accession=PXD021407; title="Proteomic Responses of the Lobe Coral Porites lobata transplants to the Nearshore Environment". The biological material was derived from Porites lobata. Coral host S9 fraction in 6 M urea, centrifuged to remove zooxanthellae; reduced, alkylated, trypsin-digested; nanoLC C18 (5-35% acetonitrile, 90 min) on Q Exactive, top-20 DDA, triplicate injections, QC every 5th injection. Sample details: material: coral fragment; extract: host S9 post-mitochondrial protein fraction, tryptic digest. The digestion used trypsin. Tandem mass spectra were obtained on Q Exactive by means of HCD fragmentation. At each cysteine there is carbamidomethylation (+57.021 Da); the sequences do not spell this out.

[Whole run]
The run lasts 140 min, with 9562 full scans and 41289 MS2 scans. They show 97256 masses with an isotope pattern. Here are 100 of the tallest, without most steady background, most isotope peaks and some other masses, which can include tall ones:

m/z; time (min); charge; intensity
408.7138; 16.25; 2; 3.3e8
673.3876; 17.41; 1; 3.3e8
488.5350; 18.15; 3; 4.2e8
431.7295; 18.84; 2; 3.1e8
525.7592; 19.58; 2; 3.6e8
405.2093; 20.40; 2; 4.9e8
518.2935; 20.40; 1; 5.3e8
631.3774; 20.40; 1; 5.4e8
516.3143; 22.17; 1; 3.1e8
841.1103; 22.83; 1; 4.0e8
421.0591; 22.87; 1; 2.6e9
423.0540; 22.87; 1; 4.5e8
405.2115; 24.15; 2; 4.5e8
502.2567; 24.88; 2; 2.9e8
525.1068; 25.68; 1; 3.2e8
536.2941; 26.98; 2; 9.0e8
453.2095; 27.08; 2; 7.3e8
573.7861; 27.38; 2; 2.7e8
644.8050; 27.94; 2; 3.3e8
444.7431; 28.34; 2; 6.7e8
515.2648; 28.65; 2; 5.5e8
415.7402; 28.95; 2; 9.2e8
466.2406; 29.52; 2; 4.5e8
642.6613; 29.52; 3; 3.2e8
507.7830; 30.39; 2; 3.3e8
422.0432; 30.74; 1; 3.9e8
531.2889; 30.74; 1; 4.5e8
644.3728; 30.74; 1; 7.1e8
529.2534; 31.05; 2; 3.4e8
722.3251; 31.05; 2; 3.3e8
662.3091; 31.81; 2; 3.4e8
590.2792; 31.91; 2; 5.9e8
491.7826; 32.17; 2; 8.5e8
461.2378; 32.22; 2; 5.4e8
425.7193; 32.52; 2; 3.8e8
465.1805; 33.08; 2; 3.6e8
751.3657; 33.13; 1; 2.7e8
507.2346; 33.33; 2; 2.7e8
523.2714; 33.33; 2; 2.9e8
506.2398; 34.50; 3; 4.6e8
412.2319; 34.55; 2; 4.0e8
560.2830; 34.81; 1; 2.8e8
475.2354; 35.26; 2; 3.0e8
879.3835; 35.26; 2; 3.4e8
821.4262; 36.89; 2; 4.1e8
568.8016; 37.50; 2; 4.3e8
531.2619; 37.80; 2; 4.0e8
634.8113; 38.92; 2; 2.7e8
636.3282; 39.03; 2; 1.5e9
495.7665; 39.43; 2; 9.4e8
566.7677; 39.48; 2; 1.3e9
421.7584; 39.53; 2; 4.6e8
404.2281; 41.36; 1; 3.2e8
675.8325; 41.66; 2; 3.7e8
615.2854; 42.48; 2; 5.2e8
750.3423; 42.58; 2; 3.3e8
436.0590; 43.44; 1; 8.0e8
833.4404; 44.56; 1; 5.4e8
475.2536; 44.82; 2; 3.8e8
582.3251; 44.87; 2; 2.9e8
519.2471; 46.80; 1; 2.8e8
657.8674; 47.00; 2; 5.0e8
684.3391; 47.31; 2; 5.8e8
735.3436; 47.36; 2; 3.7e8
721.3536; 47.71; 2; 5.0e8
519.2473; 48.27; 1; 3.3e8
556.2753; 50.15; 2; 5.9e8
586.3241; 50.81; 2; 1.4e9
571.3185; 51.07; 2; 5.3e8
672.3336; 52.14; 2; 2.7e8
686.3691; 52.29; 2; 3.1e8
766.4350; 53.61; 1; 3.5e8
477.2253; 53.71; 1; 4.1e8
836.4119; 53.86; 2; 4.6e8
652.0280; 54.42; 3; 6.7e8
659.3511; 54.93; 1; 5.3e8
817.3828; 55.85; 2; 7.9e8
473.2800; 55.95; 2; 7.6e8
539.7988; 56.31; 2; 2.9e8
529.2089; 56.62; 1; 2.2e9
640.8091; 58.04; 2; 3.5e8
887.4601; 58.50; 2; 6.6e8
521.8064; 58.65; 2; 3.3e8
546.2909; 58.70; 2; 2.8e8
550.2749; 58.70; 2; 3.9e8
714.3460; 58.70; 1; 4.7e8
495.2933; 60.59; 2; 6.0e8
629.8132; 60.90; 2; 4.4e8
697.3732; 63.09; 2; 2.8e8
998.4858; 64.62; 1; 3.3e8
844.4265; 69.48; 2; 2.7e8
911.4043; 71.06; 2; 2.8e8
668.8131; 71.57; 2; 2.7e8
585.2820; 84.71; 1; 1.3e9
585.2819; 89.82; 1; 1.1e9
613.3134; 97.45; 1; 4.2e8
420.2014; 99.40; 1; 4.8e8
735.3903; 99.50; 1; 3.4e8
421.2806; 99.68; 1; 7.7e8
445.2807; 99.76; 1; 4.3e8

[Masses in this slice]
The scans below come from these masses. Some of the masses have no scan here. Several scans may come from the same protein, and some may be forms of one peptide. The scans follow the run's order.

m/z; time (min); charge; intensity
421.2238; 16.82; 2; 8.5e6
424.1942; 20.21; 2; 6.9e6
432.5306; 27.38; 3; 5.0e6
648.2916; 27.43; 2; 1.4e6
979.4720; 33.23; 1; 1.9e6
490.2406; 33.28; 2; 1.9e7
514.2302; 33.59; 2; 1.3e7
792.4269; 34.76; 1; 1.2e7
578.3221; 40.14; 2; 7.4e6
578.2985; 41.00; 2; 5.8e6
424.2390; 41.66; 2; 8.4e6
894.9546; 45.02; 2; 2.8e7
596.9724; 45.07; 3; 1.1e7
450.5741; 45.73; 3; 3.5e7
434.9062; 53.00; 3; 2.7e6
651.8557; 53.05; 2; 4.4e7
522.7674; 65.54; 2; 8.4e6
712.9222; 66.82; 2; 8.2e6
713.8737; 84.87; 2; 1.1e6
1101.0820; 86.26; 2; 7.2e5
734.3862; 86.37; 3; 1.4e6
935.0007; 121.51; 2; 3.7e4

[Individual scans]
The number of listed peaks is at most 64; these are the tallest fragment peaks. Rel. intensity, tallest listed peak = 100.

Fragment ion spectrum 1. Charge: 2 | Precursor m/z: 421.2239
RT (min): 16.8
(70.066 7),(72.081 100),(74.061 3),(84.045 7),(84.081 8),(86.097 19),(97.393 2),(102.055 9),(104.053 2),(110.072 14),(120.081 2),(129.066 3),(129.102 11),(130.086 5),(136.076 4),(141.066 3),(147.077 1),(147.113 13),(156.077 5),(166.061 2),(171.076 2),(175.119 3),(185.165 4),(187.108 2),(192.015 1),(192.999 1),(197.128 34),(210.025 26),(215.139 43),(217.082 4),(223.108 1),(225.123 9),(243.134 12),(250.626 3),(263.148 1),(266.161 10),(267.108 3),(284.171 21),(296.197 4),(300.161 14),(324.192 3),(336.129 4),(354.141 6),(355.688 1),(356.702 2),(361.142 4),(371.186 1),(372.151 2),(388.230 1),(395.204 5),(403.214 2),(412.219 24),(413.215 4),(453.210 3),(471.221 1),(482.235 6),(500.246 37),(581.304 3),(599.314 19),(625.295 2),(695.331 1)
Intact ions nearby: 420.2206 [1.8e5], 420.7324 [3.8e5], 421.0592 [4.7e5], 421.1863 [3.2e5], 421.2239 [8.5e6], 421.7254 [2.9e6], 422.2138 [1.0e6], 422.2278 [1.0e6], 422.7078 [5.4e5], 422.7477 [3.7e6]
Best match: ELVSEHK, 0.95
Fragment assignments:
m/z 72.081: imm. V
m/z 215.139: a_2
m/z 500.246: y_4
m/z 412.219: precursor-H2O++
m/z 284.171: y_2
m/z 86.097: imm. L/I
m/z 599.314: y_5
m/z 110.072: imm. H
m/z 300.161: y_5++
m/z 147.113: y_1
m/z 243.134: b_2
m/z 129.102: y_1-H2O
m/z 266.161: y_2-H2O
m/z 225.123: b_2-H2O
m/z 102.055: a_1
m/z 84.081: imm. K-NH3
m/z 84.045: imm. E-H2O
m/z 354.141: internal SEH
m/z 482.235: y_4-H2O
m/z 130.086: y_1-NH3
m/z 395.204: y_3-H2O
m/z 413.215: y_3
m/z 217.082: internal SE
m/z 336.129: internal SEH-H2O
m/z 267.108: internal EH
m/z 324.192: b_3-H2O
m/z 581.304: y_5-H2O
m/z 250.626: y_4++
m/z 453.210: internal VSEH
m/z 187.108: internal VS
m/z 356.702: y_6++
m/z 695.331: b_6

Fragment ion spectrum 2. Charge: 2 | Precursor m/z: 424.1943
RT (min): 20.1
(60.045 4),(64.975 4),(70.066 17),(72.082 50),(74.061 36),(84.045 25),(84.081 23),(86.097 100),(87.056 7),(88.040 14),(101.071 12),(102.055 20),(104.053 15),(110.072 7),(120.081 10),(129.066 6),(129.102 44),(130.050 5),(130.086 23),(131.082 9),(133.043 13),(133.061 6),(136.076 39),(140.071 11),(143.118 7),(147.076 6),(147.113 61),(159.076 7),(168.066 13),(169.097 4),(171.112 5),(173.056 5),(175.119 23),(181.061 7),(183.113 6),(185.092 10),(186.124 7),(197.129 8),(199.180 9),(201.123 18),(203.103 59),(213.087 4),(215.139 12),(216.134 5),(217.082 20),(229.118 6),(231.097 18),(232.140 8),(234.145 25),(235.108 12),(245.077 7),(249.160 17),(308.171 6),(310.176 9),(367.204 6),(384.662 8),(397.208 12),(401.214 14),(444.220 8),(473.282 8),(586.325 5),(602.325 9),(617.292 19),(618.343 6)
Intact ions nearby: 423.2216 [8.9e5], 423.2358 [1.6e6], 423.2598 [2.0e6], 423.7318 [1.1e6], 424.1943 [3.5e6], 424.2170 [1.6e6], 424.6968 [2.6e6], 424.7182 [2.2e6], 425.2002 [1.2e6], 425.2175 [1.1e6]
Best match: TEGYYSK, 0.70
Fragment assignments:
m/z 147.113: y_1
m/z 203.103: a_2
m/z 129.102: y_1-H2O
m/z 136.076: imm. Y
m/z 74.061: a_1
m/z 84.045: imm. E-H2O
m/z 234.145: y_2
m/z 84.081: imm. K-NH3
m/z 130.086: y_1-NH3
m/z 102.055: imm. E
m/z 617.292: y_5
m/z 231.097: b_2
m/z 397.208: y_3
m/z 216.134: y_2-H2O
m/z 60.045: imm. S
m/z 213.087: b_2-H2O

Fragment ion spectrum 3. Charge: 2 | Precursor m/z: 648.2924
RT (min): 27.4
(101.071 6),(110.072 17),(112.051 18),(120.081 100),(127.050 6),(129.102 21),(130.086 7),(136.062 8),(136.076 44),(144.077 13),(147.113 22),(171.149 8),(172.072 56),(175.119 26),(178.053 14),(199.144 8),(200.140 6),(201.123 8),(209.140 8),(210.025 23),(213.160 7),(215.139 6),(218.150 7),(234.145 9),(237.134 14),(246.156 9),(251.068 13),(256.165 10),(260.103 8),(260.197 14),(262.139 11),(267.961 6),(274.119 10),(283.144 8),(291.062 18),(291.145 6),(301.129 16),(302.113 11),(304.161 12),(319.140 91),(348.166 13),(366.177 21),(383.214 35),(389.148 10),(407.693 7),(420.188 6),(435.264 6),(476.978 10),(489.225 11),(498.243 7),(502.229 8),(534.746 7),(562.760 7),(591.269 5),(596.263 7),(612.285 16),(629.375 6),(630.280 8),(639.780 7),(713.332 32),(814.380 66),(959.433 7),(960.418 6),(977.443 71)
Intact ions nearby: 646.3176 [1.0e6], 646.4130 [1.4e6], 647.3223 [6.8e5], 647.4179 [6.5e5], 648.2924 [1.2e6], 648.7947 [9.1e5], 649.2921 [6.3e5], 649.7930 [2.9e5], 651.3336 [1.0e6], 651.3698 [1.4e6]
Best match: NGFYTTNDHAR, 0.99
Fragment assignments:
m/z 120.081: imm. F
m/z 319.140: b_3
m/z 977.443: y_8
m/z 814.380: y_7
m/z 172.072: b_2
m/z 136.076: imm. Y
m/z 383.214: y_3
m/z 713.332: y_6
m/z 175.119: y_1
m/z 110.072: imm. H
m/z 301.129: b_3-H2O
m/z 612.285: y_5
m/z 348.166: y_6-H2O++
m/z 144.077: a_2
m/z 489.225: y_8++
m/z 302.113: b_3-NH3
m/z 246.156: y_2
m/z 639.780: precursor-NH3++
m/z 407.693: y_7++
m/z 498.243: y_4
m/z 959.433: y_8-H2O
m/z 562.760: y_9++
m/z 291.145: a_3
m/z 960.418: y_8-NH3
m/z 591.269: y_10++

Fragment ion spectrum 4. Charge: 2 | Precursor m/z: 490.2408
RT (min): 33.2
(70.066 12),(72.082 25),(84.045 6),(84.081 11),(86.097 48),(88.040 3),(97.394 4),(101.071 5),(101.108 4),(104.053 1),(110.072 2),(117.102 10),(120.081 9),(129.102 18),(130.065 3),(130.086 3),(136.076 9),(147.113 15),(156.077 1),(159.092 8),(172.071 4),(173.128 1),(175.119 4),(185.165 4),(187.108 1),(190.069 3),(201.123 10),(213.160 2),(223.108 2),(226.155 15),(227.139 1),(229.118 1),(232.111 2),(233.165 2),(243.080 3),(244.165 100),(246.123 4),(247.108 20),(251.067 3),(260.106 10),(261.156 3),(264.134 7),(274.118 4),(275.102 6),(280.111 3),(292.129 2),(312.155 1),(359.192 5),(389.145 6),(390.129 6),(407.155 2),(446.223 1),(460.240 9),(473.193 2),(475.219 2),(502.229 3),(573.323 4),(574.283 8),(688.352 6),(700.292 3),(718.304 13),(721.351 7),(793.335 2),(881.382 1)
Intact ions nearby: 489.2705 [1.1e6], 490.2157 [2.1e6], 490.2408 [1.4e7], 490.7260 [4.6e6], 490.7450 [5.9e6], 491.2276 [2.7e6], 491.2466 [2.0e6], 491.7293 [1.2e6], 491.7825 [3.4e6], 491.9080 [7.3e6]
Best match: QYDITDPK, 0.99
Fragment assignments:
m/z 244.165: y_2
m/z 86.097: imm. L/I
m/z 129.102: y_1-H2O
m/z 147.113: y_1
m/z 226.155: y_2-H2O
m/z 718.304: b_6-H2O
m/z 70.066: imm. P
m/z 84.081: imm. K-NH3
m/z 201.123: internal DI-CO
m/z 460.240: y_4
m/z 136.076: imm. Y
m/z 264.134: a_2
m/z 84.045: imm. Q-NH3
m/z 389.145: b_3-H2O
m/z 390.129: b_3-NH3
m/z 275.102: b_2-NH3
m/z 688.352: y_6
m/z 101.071: a_1
m/z 359.192: y_3
m/z 101.108: imm. K
m/z 573.323: y_5
m/z 274.118: b_2-H2O
m/z 88.040: imm. D
m/z 130.086: y_1-NH3
m/z 502.229: b_4-H2O
m/z 292.129: b_2
m/z 407.155: b_3
m/z 229.118: internal DI
m/z 227.139: y_2-NH3

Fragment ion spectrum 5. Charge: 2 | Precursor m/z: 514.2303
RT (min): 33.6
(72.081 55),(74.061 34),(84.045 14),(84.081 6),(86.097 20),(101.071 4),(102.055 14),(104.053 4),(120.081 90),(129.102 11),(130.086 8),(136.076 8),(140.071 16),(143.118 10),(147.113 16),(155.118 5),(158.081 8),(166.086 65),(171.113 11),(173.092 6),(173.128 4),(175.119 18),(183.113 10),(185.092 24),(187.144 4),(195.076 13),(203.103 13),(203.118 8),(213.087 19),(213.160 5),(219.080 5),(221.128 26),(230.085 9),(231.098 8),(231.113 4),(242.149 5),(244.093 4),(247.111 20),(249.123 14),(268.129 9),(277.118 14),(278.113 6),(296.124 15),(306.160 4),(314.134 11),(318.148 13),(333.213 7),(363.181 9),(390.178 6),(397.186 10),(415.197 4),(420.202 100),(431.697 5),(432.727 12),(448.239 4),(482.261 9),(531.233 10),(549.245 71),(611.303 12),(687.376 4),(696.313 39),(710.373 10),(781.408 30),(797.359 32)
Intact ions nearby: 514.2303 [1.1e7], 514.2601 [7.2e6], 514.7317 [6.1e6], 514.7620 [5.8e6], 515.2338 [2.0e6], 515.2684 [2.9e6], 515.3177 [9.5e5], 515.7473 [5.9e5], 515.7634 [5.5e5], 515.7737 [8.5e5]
Best match: ETTFEGGMR, 0.99
Fragment assignments:
m/z 420.202: y_4
m/z 120.081: imm. F
m/z 549.245: y_5
m/z 696.313: y_6
m/z 74.061: imm. T
m/z 797.359: y_7
m/z 221.128: internal TF-CO
m/z 213.087: b_2-H2O
m/z 175.119: y_1
m/z 249.123: internal TF
m/z 277.118: internal FE
m/z 84.045: imm. E-H2O
m/z 102.055: a_1
m/z 203.103: a_2
m/z 314.134: b_3-H2O
m/z 531.233: y_5-H2O
m/z 363.181: y_3
m/z 231.098: b_2
m/z 390.178: y_7-H2O++
m/z 244.093: internal EGG
m/z 231.113: internal TF-H2O
m/z 306.160: y_2
m/z 104.053: imm. M

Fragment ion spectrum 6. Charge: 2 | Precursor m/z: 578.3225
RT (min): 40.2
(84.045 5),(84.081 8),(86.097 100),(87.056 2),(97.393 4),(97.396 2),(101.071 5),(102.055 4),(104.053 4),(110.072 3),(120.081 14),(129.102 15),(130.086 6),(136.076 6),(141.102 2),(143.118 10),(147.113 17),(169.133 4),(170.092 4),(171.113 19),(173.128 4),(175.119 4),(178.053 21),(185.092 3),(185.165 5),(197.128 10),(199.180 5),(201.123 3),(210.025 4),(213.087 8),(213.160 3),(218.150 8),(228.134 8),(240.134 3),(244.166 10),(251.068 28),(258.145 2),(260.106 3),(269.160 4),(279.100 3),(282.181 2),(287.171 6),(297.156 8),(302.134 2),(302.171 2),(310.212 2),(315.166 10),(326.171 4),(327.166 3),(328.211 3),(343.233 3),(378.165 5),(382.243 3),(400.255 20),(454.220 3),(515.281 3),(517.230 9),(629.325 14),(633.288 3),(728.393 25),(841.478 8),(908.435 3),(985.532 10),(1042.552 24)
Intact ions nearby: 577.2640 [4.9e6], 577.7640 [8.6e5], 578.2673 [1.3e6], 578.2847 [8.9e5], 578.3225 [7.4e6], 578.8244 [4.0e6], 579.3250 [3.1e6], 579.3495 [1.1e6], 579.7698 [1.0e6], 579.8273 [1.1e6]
Best match: IGGSIVNDGPVK, 0.99
Fragment assignments:
m/z 86.097: imm. L/I
m/z 728.393: y_7
m/z 1042.552: y_11
m/z 400.255: y_4
m/z 171.113: b_2
m/z 147.113: y_1
m/z 129.102: y_1-H2O
m/z 629.325: y_6
m/z 985.532: y_10
m/z 197.128: internal PV
m/z 143.118: a_2
m/z 315.166: b_4
m/z 297.156: b_4-H2O
m/z 841.478: y_8
m/z 228.134: b_3
m/z 84.081: imm. K-NH3
m/z 130.086: y_1-NH3
m/z 287.171: a_4
m/z 185.165: internal IV-CO
m/z 169.133: internal PV-CO
m/z 173.128: internal SI-CO
m/z 201.123: internal SI
m/z 515.281: y_5
m/z 213.160: internal IV
m/z 240.134: internal GSI-H2O
m/z 343.233: y_3
m/z 382.243: y_4-H2O
m/z 258.145: internal GSI
m/z 87.056: imm. N

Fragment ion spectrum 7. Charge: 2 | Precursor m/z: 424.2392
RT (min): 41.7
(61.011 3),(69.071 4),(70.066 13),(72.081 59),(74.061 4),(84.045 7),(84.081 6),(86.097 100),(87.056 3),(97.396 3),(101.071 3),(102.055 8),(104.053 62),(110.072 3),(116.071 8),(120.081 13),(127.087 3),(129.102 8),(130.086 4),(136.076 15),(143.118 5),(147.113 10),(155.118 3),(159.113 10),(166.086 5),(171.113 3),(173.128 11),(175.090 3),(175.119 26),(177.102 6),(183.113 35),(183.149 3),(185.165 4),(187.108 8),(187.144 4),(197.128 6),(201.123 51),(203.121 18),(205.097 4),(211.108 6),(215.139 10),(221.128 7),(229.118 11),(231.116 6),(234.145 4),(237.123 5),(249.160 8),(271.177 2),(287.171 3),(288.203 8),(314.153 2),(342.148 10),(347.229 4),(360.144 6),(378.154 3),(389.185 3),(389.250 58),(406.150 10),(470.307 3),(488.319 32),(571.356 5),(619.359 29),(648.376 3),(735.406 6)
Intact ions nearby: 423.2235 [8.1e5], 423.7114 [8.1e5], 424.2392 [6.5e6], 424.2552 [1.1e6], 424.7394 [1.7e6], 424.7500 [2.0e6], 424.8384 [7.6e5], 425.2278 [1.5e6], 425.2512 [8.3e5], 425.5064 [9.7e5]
Best match: EVMVTIR, 0.80
Fragment assignments:
m/z 86.097: imm. L/I
m/z 104.053: imm. M
m/z 72.081: imm. V
m/z 389.250: y_3
m/z 201.123: a_2
m/z 488.319: y_4
m/z 619.359: y_5
m/z 175.119: y_1
m/z 203.121: internal VM-CO
m/z 229.118: b_2
m/z 342.148: b_3-H2O
m/z 215.139: internal TI
m/z 288.203: y_2
m/z 102.055: a_1
m/z 84.045: imm. E-H2O
m/z 211.108: b_2-H2O
m/z 231.116: internal VM
m/z 197.128: internal TI-H2O
m/z 187.144: internal TI-CO
m/z 74.061: imm. T
m/z 470.307: y_4-H2O
m/z 271.177: y_2-NH3

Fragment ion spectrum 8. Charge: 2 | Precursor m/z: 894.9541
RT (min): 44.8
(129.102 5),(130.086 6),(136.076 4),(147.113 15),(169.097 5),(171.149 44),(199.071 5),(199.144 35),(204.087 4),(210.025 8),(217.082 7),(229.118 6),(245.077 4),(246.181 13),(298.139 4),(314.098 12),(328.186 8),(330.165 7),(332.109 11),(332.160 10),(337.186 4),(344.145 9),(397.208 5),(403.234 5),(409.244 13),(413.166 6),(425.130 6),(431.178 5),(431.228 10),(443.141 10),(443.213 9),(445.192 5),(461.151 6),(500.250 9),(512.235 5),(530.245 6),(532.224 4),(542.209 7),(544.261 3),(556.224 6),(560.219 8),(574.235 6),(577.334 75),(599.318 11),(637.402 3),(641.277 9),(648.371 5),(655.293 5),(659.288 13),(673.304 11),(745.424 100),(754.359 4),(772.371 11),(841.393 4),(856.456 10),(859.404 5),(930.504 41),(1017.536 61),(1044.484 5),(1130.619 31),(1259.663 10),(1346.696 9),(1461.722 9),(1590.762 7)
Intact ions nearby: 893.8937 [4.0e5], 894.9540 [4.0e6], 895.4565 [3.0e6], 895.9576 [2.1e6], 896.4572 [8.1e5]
Best match: VVEDSELSGQPAPAYVK, 0.99
Fragment assignments:
m/z 745.424: y_7
m/z 577.334: y_5
m/z 1017.536: y_10
m/z 171.149: a_2
m/z 930.504: y_9
m/z 199.144: b_2
m/z 1130.619: y_11
m/z 147.113: y_1
m/z 409.244: y_3
m/z 659.288: b_6
m/z 246.181: y_2
m/z 314.098: internal EDS-H2O
m/z 332.109: internal EDS
m/z 599.318: internal PAPAYV
m/z 772.371: b_7
m/z 332.160: internal PAY
m/z 856.456: y_8-NH3
m/z 431.228: internal PAYV
m/z 1259.663: y_12
m/z 500.250: internal PAPAY
m/z 344.145: internal VED
m/z 1461.722: y_14
m/z 443.213: b_4
m/z 1346.696: y_13
m/z 641.277: b_6-H2O
m/z 328.186: b_3
m/z 217.082: internal SE
m/z 330.165: internal SEL
m/z 1590.762: y_15
m/z 461.151: internal EDSE
m/z 530.245: b_5
m/z 130.086: y_1-NH3
m/z 229.118: internal VE
m/z 431.178: internal VEDS
m/z 129.102: y_1-H2O
m/z 445.192: internal DSEL
m/z 512.235: b_5-H2O
m/z 169.097: internal PA
m/z 1044.484: b_10
m/z 648.371: y_6
m/z 859.404: b_8
m/z 199.071: internal SE-H2O
m/z 337.186: internal PAPA
m/z 754.359: b_7-H2O
m/z 245.077: internal ED
m/z 841.393: b_8-H2O
m/z 136.076: imm. Y

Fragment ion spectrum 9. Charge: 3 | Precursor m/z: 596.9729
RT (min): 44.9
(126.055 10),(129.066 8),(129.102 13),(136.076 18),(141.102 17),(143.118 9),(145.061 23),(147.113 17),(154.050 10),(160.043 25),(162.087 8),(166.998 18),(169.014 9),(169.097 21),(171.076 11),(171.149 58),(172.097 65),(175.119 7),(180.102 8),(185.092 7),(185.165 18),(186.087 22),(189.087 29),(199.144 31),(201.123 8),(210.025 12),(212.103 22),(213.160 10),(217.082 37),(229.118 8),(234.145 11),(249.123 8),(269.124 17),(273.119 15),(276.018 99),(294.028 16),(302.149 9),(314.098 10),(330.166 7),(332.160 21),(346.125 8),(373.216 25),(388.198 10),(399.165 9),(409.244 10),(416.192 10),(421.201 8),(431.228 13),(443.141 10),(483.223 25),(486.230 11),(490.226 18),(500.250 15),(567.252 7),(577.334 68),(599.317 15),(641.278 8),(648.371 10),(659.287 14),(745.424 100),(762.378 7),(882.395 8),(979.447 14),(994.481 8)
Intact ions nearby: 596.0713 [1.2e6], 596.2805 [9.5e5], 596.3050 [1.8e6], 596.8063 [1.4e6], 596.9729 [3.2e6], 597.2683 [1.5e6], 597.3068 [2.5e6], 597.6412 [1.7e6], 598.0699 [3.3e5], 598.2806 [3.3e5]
Same neutral mass as scan 8, in a different charge state and at about the same time. Recurring here: scan 8's b_2, b_6, y_1, y_3, y_5, y_6 and y_7.
Best match: VVEDSELSGQPAPAYVK, 0.90
Fragment assignments:
m/z 745.424: y_7
m/z 577.334: y_5
m/z 171.149: a_2
m/z 199.144: b_2
m/z 373.216: y_7++
m/z 332.160: internal PAY
m/z 136.076: imm. Y
m/z 147.113: y_1
m/z 273.119: internal SGQ
m/z 599.317: internal PAPAYV
m/z 500.250: internal PAPAY
m/z 659.287: b_6
m/z 129.102: y_1-H2O
m/z 431.228: internal PAYV
m/z 648.371: y_6
m/z 409.244: y_3
m/z 641.278: b_6-H2O
m/z 330.166: internal SEL

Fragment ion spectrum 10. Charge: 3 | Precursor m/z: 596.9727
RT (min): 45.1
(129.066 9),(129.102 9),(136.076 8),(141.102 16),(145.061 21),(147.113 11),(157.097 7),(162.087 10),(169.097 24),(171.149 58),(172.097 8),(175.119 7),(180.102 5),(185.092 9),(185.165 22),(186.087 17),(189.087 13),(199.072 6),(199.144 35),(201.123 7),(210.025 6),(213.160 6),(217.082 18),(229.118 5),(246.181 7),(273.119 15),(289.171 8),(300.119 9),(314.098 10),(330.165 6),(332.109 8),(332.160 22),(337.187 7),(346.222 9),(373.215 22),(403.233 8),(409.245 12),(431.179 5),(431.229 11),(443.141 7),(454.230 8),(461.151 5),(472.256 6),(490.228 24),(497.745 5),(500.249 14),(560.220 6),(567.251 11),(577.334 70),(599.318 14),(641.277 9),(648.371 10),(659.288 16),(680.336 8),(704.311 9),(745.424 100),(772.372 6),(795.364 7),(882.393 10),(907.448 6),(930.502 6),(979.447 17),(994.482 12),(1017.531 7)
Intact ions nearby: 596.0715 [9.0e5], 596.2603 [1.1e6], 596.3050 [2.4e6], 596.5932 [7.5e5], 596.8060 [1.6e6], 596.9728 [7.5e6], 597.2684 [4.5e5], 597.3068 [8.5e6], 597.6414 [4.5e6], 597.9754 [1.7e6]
Same precursor as scan 9 and at about the same time. The peaks in common include scan 9's b_2, b_6, y_1, y_3, y_5, y_6, y_7 and y_7++.
Best match: VVEDSELSGQPAPAYVK, 0.99
Fragment assignments:
m/z 745.424: y_7
m/z 577.334: y_5
m/z 171.149: a_2
m/z 199.144: b_2
m/z 169.097: internal PA
m/z 332.160: internal PAY
m/z 373.215: y_7++
m/z 145.061: internal SG
m/z 217.082: internal SE
m/z 186.087: internal GQ
m/z 659.288: b_6
m/z 141.102: internal PA-CO
m/z 273.119: internal SGQ
m/z 500.249: internal PAPAY
m/z 599.318: internal PAPAYV
m/z 189.087: internal SE-CO
m/z 409.245: y_3
m/z 431.229: internal PAYV
m/z 147.113: y_1
m/z 648.371: y_6
m/z 314.098: internal EDS-H2O
m/z 641.277: b_6-H2O
m/z 129.102: y_1-H2O
m/z 136.076: imm. Y
m/z 332.109: internal EDS
m/z 289.171: y_5++
m/z 201.123: internal LS
m/z 1017.531: y_10
m/z 246.181: y_2
m/z 337.187: internal PAPA
m/z 330.165: internal SEL
m/z 199.072: internal SE-H2O
m/z 772.372: b_7
m/z 930.502: y_9
m/z 229.118: internal VE
m/z 431.179: internal VEDS
m/z 461.151: internal EDSE

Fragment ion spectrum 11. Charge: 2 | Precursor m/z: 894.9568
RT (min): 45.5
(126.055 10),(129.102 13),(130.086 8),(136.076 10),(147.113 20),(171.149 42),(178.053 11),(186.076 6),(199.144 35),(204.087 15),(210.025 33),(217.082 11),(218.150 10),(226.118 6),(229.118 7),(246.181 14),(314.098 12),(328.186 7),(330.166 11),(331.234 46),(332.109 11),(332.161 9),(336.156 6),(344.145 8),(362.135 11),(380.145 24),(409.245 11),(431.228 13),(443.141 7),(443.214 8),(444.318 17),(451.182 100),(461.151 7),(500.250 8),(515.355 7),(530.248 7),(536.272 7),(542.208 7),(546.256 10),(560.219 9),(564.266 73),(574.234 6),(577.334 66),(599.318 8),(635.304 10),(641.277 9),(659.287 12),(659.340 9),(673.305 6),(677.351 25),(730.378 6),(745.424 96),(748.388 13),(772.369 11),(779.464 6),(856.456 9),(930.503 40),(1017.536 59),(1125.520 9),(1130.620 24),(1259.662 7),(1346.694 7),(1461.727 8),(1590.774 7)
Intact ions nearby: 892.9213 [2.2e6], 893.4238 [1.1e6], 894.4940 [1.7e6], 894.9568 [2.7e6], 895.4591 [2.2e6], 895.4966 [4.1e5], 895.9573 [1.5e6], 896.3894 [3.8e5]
Same neutral mass as scan 9, at another charge. Recurring here: scan 9's b_2, b_6, y_1, y_3, y_5 and y_7.
Best match: VVEDSELSGQPAPAYVK, 0.99
Fragment assignments:
m/z 745.424: y_7
m/z 577.334: y_5
m/z 1017.536: y_10
m/z 171.149: a_2
m/z 930.503: y_9
m/z 199.144: b_2
m/z 1130.620: y_11
m/z 147.113: y_1
m/z 246.181: y_2
m/z 129.102: y_1-H2O
m/z 431.228: internal PAYV
m/z 314.098: internal EDS-H2O
m/z 659.287: b_6
m/z 217.082: internal SE
m/z 330.166: internal SEL
m/z 772.369: b_7
m/z 409.245: y_3
m/z 332.109: internal EDS
m/z 136.076: imm. Y
m/z 641.277: b_6-H2O
m/z 332.161: internal PAY
m/z 856.456: y_8-NH3
m/z 500.250: internal PAPAY
m/z 599.318: internal PAPAYV
m/z 130.086: y_1-NH3
m/z 344.145: internal VED
m/z 1461.727: y_14
m/z 443.214: b_4
m/z 1346.694: y_13
m/z 328.186: b_3
m/z 1259.662: y_12
m/z 461.151: internal EDSE
m/z 1590.774: y_15
m/z 229.118: internal VE
m/z 530.248: b_5
m/z 226.118: internal QP

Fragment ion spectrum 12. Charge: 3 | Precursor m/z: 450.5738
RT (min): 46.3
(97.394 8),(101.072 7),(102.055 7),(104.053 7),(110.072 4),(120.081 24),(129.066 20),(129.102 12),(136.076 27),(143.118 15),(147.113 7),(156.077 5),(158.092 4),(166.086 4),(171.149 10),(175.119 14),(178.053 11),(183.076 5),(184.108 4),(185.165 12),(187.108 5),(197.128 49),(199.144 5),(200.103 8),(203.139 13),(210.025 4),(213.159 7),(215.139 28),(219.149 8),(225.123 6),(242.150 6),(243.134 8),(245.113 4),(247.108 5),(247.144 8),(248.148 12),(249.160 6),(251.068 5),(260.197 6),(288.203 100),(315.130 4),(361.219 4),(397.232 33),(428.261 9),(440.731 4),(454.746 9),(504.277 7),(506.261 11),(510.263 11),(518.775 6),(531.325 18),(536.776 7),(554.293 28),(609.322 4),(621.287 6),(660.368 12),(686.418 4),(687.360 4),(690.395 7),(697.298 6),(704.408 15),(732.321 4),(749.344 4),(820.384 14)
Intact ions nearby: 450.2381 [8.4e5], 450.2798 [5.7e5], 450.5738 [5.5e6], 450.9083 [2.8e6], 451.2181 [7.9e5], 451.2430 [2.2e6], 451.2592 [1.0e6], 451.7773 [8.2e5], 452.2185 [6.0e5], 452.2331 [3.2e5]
Best match: unassigned

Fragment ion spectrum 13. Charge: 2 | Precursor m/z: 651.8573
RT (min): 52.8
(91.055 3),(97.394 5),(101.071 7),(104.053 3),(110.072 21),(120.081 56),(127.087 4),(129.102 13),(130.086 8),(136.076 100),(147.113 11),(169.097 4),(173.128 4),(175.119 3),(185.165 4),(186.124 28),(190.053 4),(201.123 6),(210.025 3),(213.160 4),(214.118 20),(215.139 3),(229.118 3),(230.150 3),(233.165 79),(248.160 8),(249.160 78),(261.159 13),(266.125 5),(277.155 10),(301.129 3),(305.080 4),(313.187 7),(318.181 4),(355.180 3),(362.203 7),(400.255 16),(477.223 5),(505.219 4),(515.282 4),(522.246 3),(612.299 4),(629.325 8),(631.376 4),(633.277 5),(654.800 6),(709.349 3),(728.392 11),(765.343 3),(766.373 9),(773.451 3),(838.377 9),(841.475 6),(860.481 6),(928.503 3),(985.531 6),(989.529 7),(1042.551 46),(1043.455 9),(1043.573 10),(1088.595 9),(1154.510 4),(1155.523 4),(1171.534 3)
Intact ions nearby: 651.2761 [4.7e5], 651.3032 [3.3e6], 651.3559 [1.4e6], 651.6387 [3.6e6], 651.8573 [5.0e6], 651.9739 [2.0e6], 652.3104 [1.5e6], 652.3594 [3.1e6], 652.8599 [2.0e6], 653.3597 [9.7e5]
Relative to scan 6, the neutral mass is about 147.07 Da heavier. The peaks in common include that scan's y_1, y_4, y_5, y_6, y_7, y_8, y_10 and y_11. Shifted by that mass: scan 6's b_2 to 318.181 (b_3 here).
Best match: FIGGSIVNDGPVK, 0.99
Fragment assignments:
m/z 233.165: a_2
m/z 120.081: imm. F
m/z 1042.551: y_11
m/z 400.255: y_4
m/z 261.159: b_2
m/z 129.102: y_1-H2O
m/z 147.113: y_1
m/z 728.392: y_7
m/z 629.325: y_6
m/z 130.086: y_1-NH3
m/z 841.475: y_8
m/z 985.531: y_10
m/z 612.299: y_6-NH3
m/z 318.181: b_3
m/z 515.282: y_5
m/z 928.503: y_9

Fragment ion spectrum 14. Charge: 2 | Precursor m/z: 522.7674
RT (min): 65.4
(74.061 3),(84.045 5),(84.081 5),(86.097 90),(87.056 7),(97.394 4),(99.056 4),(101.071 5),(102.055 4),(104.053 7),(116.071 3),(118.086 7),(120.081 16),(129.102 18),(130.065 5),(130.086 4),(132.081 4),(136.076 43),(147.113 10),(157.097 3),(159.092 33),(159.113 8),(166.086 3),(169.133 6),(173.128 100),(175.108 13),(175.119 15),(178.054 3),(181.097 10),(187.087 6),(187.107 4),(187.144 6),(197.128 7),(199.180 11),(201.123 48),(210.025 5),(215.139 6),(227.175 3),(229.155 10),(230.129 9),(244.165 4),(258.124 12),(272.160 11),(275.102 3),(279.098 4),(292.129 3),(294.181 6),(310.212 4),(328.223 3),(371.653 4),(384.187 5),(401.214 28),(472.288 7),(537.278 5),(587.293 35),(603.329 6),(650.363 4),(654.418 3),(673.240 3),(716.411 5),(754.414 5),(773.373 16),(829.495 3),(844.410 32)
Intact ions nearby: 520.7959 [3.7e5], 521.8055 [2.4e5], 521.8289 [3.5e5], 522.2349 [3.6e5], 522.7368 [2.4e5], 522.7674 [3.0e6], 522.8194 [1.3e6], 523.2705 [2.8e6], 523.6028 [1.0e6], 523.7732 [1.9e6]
Best match: SIAWWPER, 0.98
Fragment assignments:
m/z 173.128: a_2
m/z 86.097: imm. L/I
m/z 201.123: b_2
m/z 587.293: y_4
m/z 159.092: imm. W
m/z 844.410: y_6
m/z 401.214: y_3
m/z 773.373: y_5
m/z 175.119: y_1
m/z 258.124: internal AW
m/z 272.160: b_3
m/z 230.129: internal AW-CO
m/z 84.045: imm. E-H2O
m/z 384.187: y_3-NH3
m/z 244.165: a_3
m/z 102.055: imm. E

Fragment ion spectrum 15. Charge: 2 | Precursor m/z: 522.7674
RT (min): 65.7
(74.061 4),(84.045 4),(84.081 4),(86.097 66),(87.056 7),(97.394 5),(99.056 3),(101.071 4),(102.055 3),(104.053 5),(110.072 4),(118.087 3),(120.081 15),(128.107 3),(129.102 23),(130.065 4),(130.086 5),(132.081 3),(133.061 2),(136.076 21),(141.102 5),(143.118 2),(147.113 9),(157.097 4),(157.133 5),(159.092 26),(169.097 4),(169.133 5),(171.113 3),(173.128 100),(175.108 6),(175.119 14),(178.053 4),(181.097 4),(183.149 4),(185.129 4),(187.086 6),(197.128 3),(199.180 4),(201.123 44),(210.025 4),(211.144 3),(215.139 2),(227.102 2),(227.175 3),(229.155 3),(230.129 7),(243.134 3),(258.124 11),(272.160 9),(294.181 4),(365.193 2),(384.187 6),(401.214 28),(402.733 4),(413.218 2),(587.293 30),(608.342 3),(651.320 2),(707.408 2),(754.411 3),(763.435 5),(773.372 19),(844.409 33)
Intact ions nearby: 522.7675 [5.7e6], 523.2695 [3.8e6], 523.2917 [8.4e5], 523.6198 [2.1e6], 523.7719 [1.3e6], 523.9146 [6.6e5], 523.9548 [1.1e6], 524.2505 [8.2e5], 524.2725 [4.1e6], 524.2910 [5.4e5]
The same precursor as scan 14 and at about the same time. The peaks in common include that scan's b_2, b_3, y_1, y_3, y_4, y_5 and y_6.
Best match: SIAWWPER, 0.98
Fragment assignments:
m/z 173.128: a_2
m/z 86.097: imm. L/I
m/z 201.123: b_2
m/z 844.409: y_6
m/z 587.293: y_4
m/z 401.214: y_3
m/z 159.092: imm. W
m/z 773.372: y_5
m/z 175.119: y_1
m/z 258.124: internal AW
m/z 272.160: b_3
m/z 230.129: internal AW-CO
m/z 384.187: y_3-NH3
m/z 157.133: internal IA-CO
m/z 185.129: internal IA
m/z 84.045: imm. E-H2O
m/z 102.055: imm. E
m/z 227.102: internal PE

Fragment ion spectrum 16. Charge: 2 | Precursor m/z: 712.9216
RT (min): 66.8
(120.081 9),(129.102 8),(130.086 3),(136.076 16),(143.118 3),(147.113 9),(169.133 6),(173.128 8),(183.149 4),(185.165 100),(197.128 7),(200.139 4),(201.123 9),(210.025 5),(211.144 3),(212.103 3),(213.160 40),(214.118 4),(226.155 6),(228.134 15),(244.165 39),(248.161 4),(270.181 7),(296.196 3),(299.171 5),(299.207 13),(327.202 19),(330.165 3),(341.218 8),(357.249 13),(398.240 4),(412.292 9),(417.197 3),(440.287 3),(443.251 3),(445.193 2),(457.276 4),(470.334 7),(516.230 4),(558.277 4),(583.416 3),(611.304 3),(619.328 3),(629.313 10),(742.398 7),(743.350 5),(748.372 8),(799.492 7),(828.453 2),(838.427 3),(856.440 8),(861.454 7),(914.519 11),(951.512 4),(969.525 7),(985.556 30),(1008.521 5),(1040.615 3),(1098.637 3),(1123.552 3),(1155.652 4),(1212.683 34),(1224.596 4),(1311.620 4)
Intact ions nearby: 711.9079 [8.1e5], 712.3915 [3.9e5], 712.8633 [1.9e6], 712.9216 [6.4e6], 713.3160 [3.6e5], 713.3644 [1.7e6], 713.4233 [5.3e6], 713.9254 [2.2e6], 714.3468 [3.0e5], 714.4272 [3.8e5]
Best match: IVGGIADSEILLPK, 0.99
Fragment assignments:
m/z 185.165: a_2
m/z 213.160: b_2
m/z 244.165: y_2
m/z 1212.683: y_12
m/z 985.556: y_9
m/z 327.202: b_4
m/z 228.134: internal GGI
m/z 299.207: a_4
m/z 357.249: y_3
m/z 914.519: y_8
m/z 412.292: a_5
m/z 147.113: y_1
m/z 129.102: y_1-H2O
m/z 270.181: b_3
m/z 799.492: y_7
m/z 470.334: y_4
m/z 226.155: y_2-H2O
m/z 299.171: internal GGIA
m/z 214.118: internal VGG
m/z 183.149: internal LP-CO
m/z 1155.652: y_11
m/z 583.416: y_5
m/z 1098.637: y_10
m/z 211.144: internal LP
m/z 440.287: b_5
m/z 130.086: y_1-NH3
m/z 443.251: internal SEIL
m/z 330.165: internal SEI
m/z 445.193: internal DSEI

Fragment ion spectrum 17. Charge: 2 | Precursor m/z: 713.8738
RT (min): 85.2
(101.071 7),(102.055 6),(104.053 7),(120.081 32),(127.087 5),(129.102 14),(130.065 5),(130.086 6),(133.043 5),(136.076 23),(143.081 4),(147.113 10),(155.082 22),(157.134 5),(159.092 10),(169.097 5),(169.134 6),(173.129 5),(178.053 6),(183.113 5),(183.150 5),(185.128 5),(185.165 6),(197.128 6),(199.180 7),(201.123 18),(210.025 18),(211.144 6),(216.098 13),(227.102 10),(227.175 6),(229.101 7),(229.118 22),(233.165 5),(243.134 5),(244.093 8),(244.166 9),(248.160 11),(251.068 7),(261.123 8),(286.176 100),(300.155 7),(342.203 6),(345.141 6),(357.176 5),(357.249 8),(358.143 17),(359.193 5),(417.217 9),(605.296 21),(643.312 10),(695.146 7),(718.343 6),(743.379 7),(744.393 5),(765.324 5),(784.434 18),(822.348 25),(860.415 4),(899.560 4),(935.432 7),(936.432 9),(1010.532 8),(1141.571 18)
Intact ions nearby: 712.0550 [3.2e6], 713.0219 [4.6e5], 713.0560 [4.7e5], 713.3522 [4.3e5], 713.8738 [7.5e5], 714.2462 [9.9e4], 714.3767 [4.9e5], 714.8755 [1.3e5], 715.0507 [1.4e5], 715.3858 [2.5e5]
Best match: KVEGWALPEMPGL, 0.60
Fragment assignments:
m/z 286.176: y_3
m/z 1141.571: b_10
m/z 784.434: b_7
m/z 358.143: internal PEM
m/z 159.092: imm. W
m/z 643.312: y_6
m/z 417.217: y_4
m/z 1010.532: b_9
m/z 104.053: imm. M
m/z 211.144: b_2-NH3
m/z 102.055: imm. E

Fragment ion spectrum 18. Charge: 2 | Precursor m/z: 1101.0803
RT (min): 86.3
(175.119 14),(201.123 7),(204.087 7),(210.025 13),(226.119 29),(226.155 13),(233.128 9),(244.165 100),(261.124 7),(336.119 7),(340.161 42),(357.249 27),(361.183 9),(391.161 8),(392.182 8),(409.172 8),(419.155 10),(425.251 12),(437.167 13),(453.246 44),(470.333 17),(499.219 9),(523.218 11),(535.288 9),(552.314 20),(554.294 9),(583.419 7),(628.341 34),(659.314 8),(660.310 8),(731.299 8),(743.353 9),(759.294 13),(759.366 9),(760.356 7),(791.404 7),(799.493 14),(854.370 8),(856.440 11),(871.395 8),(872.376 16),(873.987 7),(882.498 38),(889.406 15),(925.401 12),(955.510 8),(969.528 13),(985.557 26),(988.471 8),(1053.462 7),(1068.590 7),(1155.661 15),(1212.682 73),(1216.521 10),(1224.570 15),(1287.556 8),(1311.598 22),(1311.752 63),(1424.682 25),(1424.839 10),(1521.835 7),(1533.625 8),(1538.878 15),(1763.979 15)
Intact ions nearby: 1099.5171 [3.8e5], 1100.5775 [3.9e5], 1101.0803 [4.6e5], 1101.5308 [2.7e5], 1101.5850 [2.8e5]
Best match: N[+0.9840]GYTPQNIVGGIADSEILLPK with an M+1 precursor, 0.90
Fragment assignments:
m/z 244.165: y_2
m/z 1212.682: y_12
m/z 1311.752: y_13
m/z 453.246: internal PQNI
m/z 340.161: internal PQN
m/z 882.498: y_17++
m/z 226.119: internal PQ
m/z 357.249: y_3
m/z 985.557: y_9
m/z 552.314: internal PQNIV
m/z 470.333: y_4
m/z 872.376: b_8-NH3
m/z 1538.878: y_15
m/z 1155.661: y_11
m/z 1763.979: y_17
m/z 889.406: b_8
m/z 799.493: y_7
m/z 759.294: b_7-NH3
m/z 226.155: y_2-H2O
m/z 437.167: b_4
m/z 1424.839: y_14
m/z 419.155: b_4-H2O
m/z 871.395: b_8-H2O
m/z 988.471: b_9
m/z 409.172: a_4
m/z 583.419: y_5
m/z 336.119: b_3
m/z 873.987: y_17-NH3++

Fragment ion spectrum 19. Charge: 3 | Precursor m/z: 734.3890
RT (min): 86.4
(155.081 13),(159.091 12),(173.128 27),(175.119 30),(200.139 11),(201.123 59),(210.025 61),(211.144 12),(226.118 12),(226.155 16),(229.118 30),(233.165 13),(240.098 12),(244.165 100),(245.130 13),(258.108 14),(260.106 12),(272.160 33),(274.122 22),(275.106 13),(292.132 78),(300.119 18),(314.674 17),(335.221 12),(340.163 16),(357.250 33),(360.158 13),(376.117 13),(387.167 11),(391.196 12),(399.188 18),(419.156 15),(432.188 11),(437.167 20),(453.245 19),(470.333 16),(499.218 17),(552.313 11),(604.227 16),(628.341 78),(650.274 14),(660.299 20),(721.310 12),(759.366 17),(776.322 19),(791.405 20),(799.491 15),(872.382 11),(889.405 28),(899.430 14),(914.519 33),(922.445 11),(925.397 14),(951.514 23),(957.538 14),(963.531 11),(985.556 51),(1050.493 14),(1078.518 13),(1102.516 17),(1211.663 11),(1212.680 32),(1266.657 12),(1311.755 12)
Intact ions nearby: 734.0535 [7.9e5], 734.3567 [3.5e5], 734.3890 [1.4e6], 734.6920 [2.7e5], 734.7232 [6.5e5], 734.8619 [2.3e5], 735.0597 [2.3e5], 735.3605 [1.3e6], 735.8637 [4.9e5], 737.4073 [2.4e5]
Best match: N[+0.9840]GYTPQNIVGGIADSEILLPK with an M+1 precursor, 0.90
Fragment assignments:
m/z 244.165: y_2
m/z 985.556: y_9
m/z 357.250: y_3
m/z 914.519: y_8
m/z 1212.680: y_12
m/z 889.405: b_8
m/z 437.167: b_4
m/z 453.245: internal PQNI
m/z 776.322: b_7
m/z 1102.516: b_11
m/z 340.163: internal PQN
m/z 226.155: y_2-H2O
m/z 470.333: y_4
m/z 799.491: y_7
m/z 419.156: b_4-H2O
m/z 1311.755: y_13
m/z 552.313: internal PQNIV
m/z 872.382: b_8-NH3

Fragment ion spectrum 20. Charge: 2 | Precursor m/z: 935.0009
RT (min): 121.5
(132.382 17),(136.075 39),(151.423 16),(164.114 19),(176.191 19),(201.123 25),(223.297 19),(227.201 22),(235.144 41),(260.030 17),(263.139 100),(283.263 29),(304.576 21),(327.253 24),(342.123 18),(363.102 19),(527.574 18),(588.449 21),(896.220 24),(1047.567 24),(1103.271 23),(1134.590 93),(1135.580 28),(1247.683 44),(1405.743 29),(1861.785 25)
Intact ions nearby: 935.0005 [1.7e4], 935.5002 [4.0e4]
Best match: unassigned

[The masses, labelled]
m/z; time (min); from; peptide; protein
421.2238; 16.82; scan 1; ELVSEHK; N-acetylgalactosamine-6-sulfatase (A0ABN8PA77)
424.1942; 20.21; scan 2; TEGYYSK (uncertain); N-acetylgalactosamine-6-sulfatase (A0ABN8PA77), if the peptide is right
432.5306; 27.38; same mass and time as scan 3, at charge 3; NGFYTTNDHAR; N-acetylgalactosamine-6-sulfatase (A0ABN8PA77)
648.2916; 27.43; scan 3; NGFYTTNDHAR; N-acetylgalactosamine-6-sulfatase (A0ABN8PA77)
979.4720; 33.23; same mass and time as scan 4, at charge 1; QYDITDPK; BHLH domain-containing protein (A0ABN8MWH9)
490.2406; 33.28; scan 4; QYDITDPK; BHLH domain-containing protein (A0ABN8MWH9)
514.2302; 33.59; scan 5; ETTFEGGMR; N-acetylgalactosamine-6-sulfatase (A0ABN8PA77)
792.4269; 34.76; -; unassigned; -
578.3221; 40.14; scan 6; IGGSIVNDGPVK; BHLH domain-containing protein (A0ABN8MWH9)
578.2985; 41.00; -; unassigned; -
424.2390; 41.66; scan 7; EVMVTIR (uncertain); N-acetylgalactosamine-6-sulfatase (A0ABN8PA77), if the peptide is right
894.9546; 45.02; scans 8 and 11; VVEDSELSGQPAPAYVK; BHLH domain-containing protein (A0ABN8MWH9)
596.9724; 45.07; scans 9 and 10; VVEDSELSGQPAPAYVK; BHLH domain-containing protein (A0ABN8MWH9)
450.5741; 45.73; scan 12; unassigned; -
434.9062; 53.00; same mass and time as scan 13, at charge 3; FIGGSIVNDGPVK; BHLH domain-containing protein (A0ABN8MWH9)
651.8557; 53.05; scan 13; FIGGSIVNDGPVK; BHLH domain-containing protein (A0ABN8MWH9)
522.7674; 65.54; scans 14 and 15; SIAWWPER; N-acetylgalactosamine-6-sulfatase (A0ABN8PA77)
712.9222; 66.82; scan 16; IVGGIADSEILLPK; N-acetylgalactosamine-6-sulfatase (A0ABN8PA77)
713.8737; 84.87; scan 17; KVEGWALPEMPGL (uncertain); BHLH domain-containing protein (A0ABN8MWH9), if the peptide is right
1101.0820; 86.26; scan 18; N[+0.9840]GYTPQNIVGGIADSEILLPK with an M+1 precursor; N-acetylgalactosamine-6-sulfatase (A0ABN8PA77)
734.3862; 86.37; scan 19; N[+0.9840]GYTPQNIVGGIADSEILLPK with an M+1 precursor; N-acetylgalactosamine-6-sulfatase (A0ABN8PA77)
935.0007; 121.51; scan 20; unassigned; -

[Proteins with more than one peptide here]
- Scans 1, 3, 5, 14, 15, 16, 18 and 19: 6 peptides of N-acetylgalactosamine-6-sulfatase (PLOB_00040868, A0ABN8PA77). These scans cover residues 100-131, 316-324, 327-334 and 475-481 of its 527 residues. Scans 2 and 7 may belong here too.
- Scans 4, 6, 8, 9, 10, 11 and 13: 4 peptides of BHLH domain-containing protein (PLOB_00025337, A0ABN8MWH9). These scans cover residues 1026-1033 and 1042-1071 of its 1172 residues. Scan 17 may belong here too.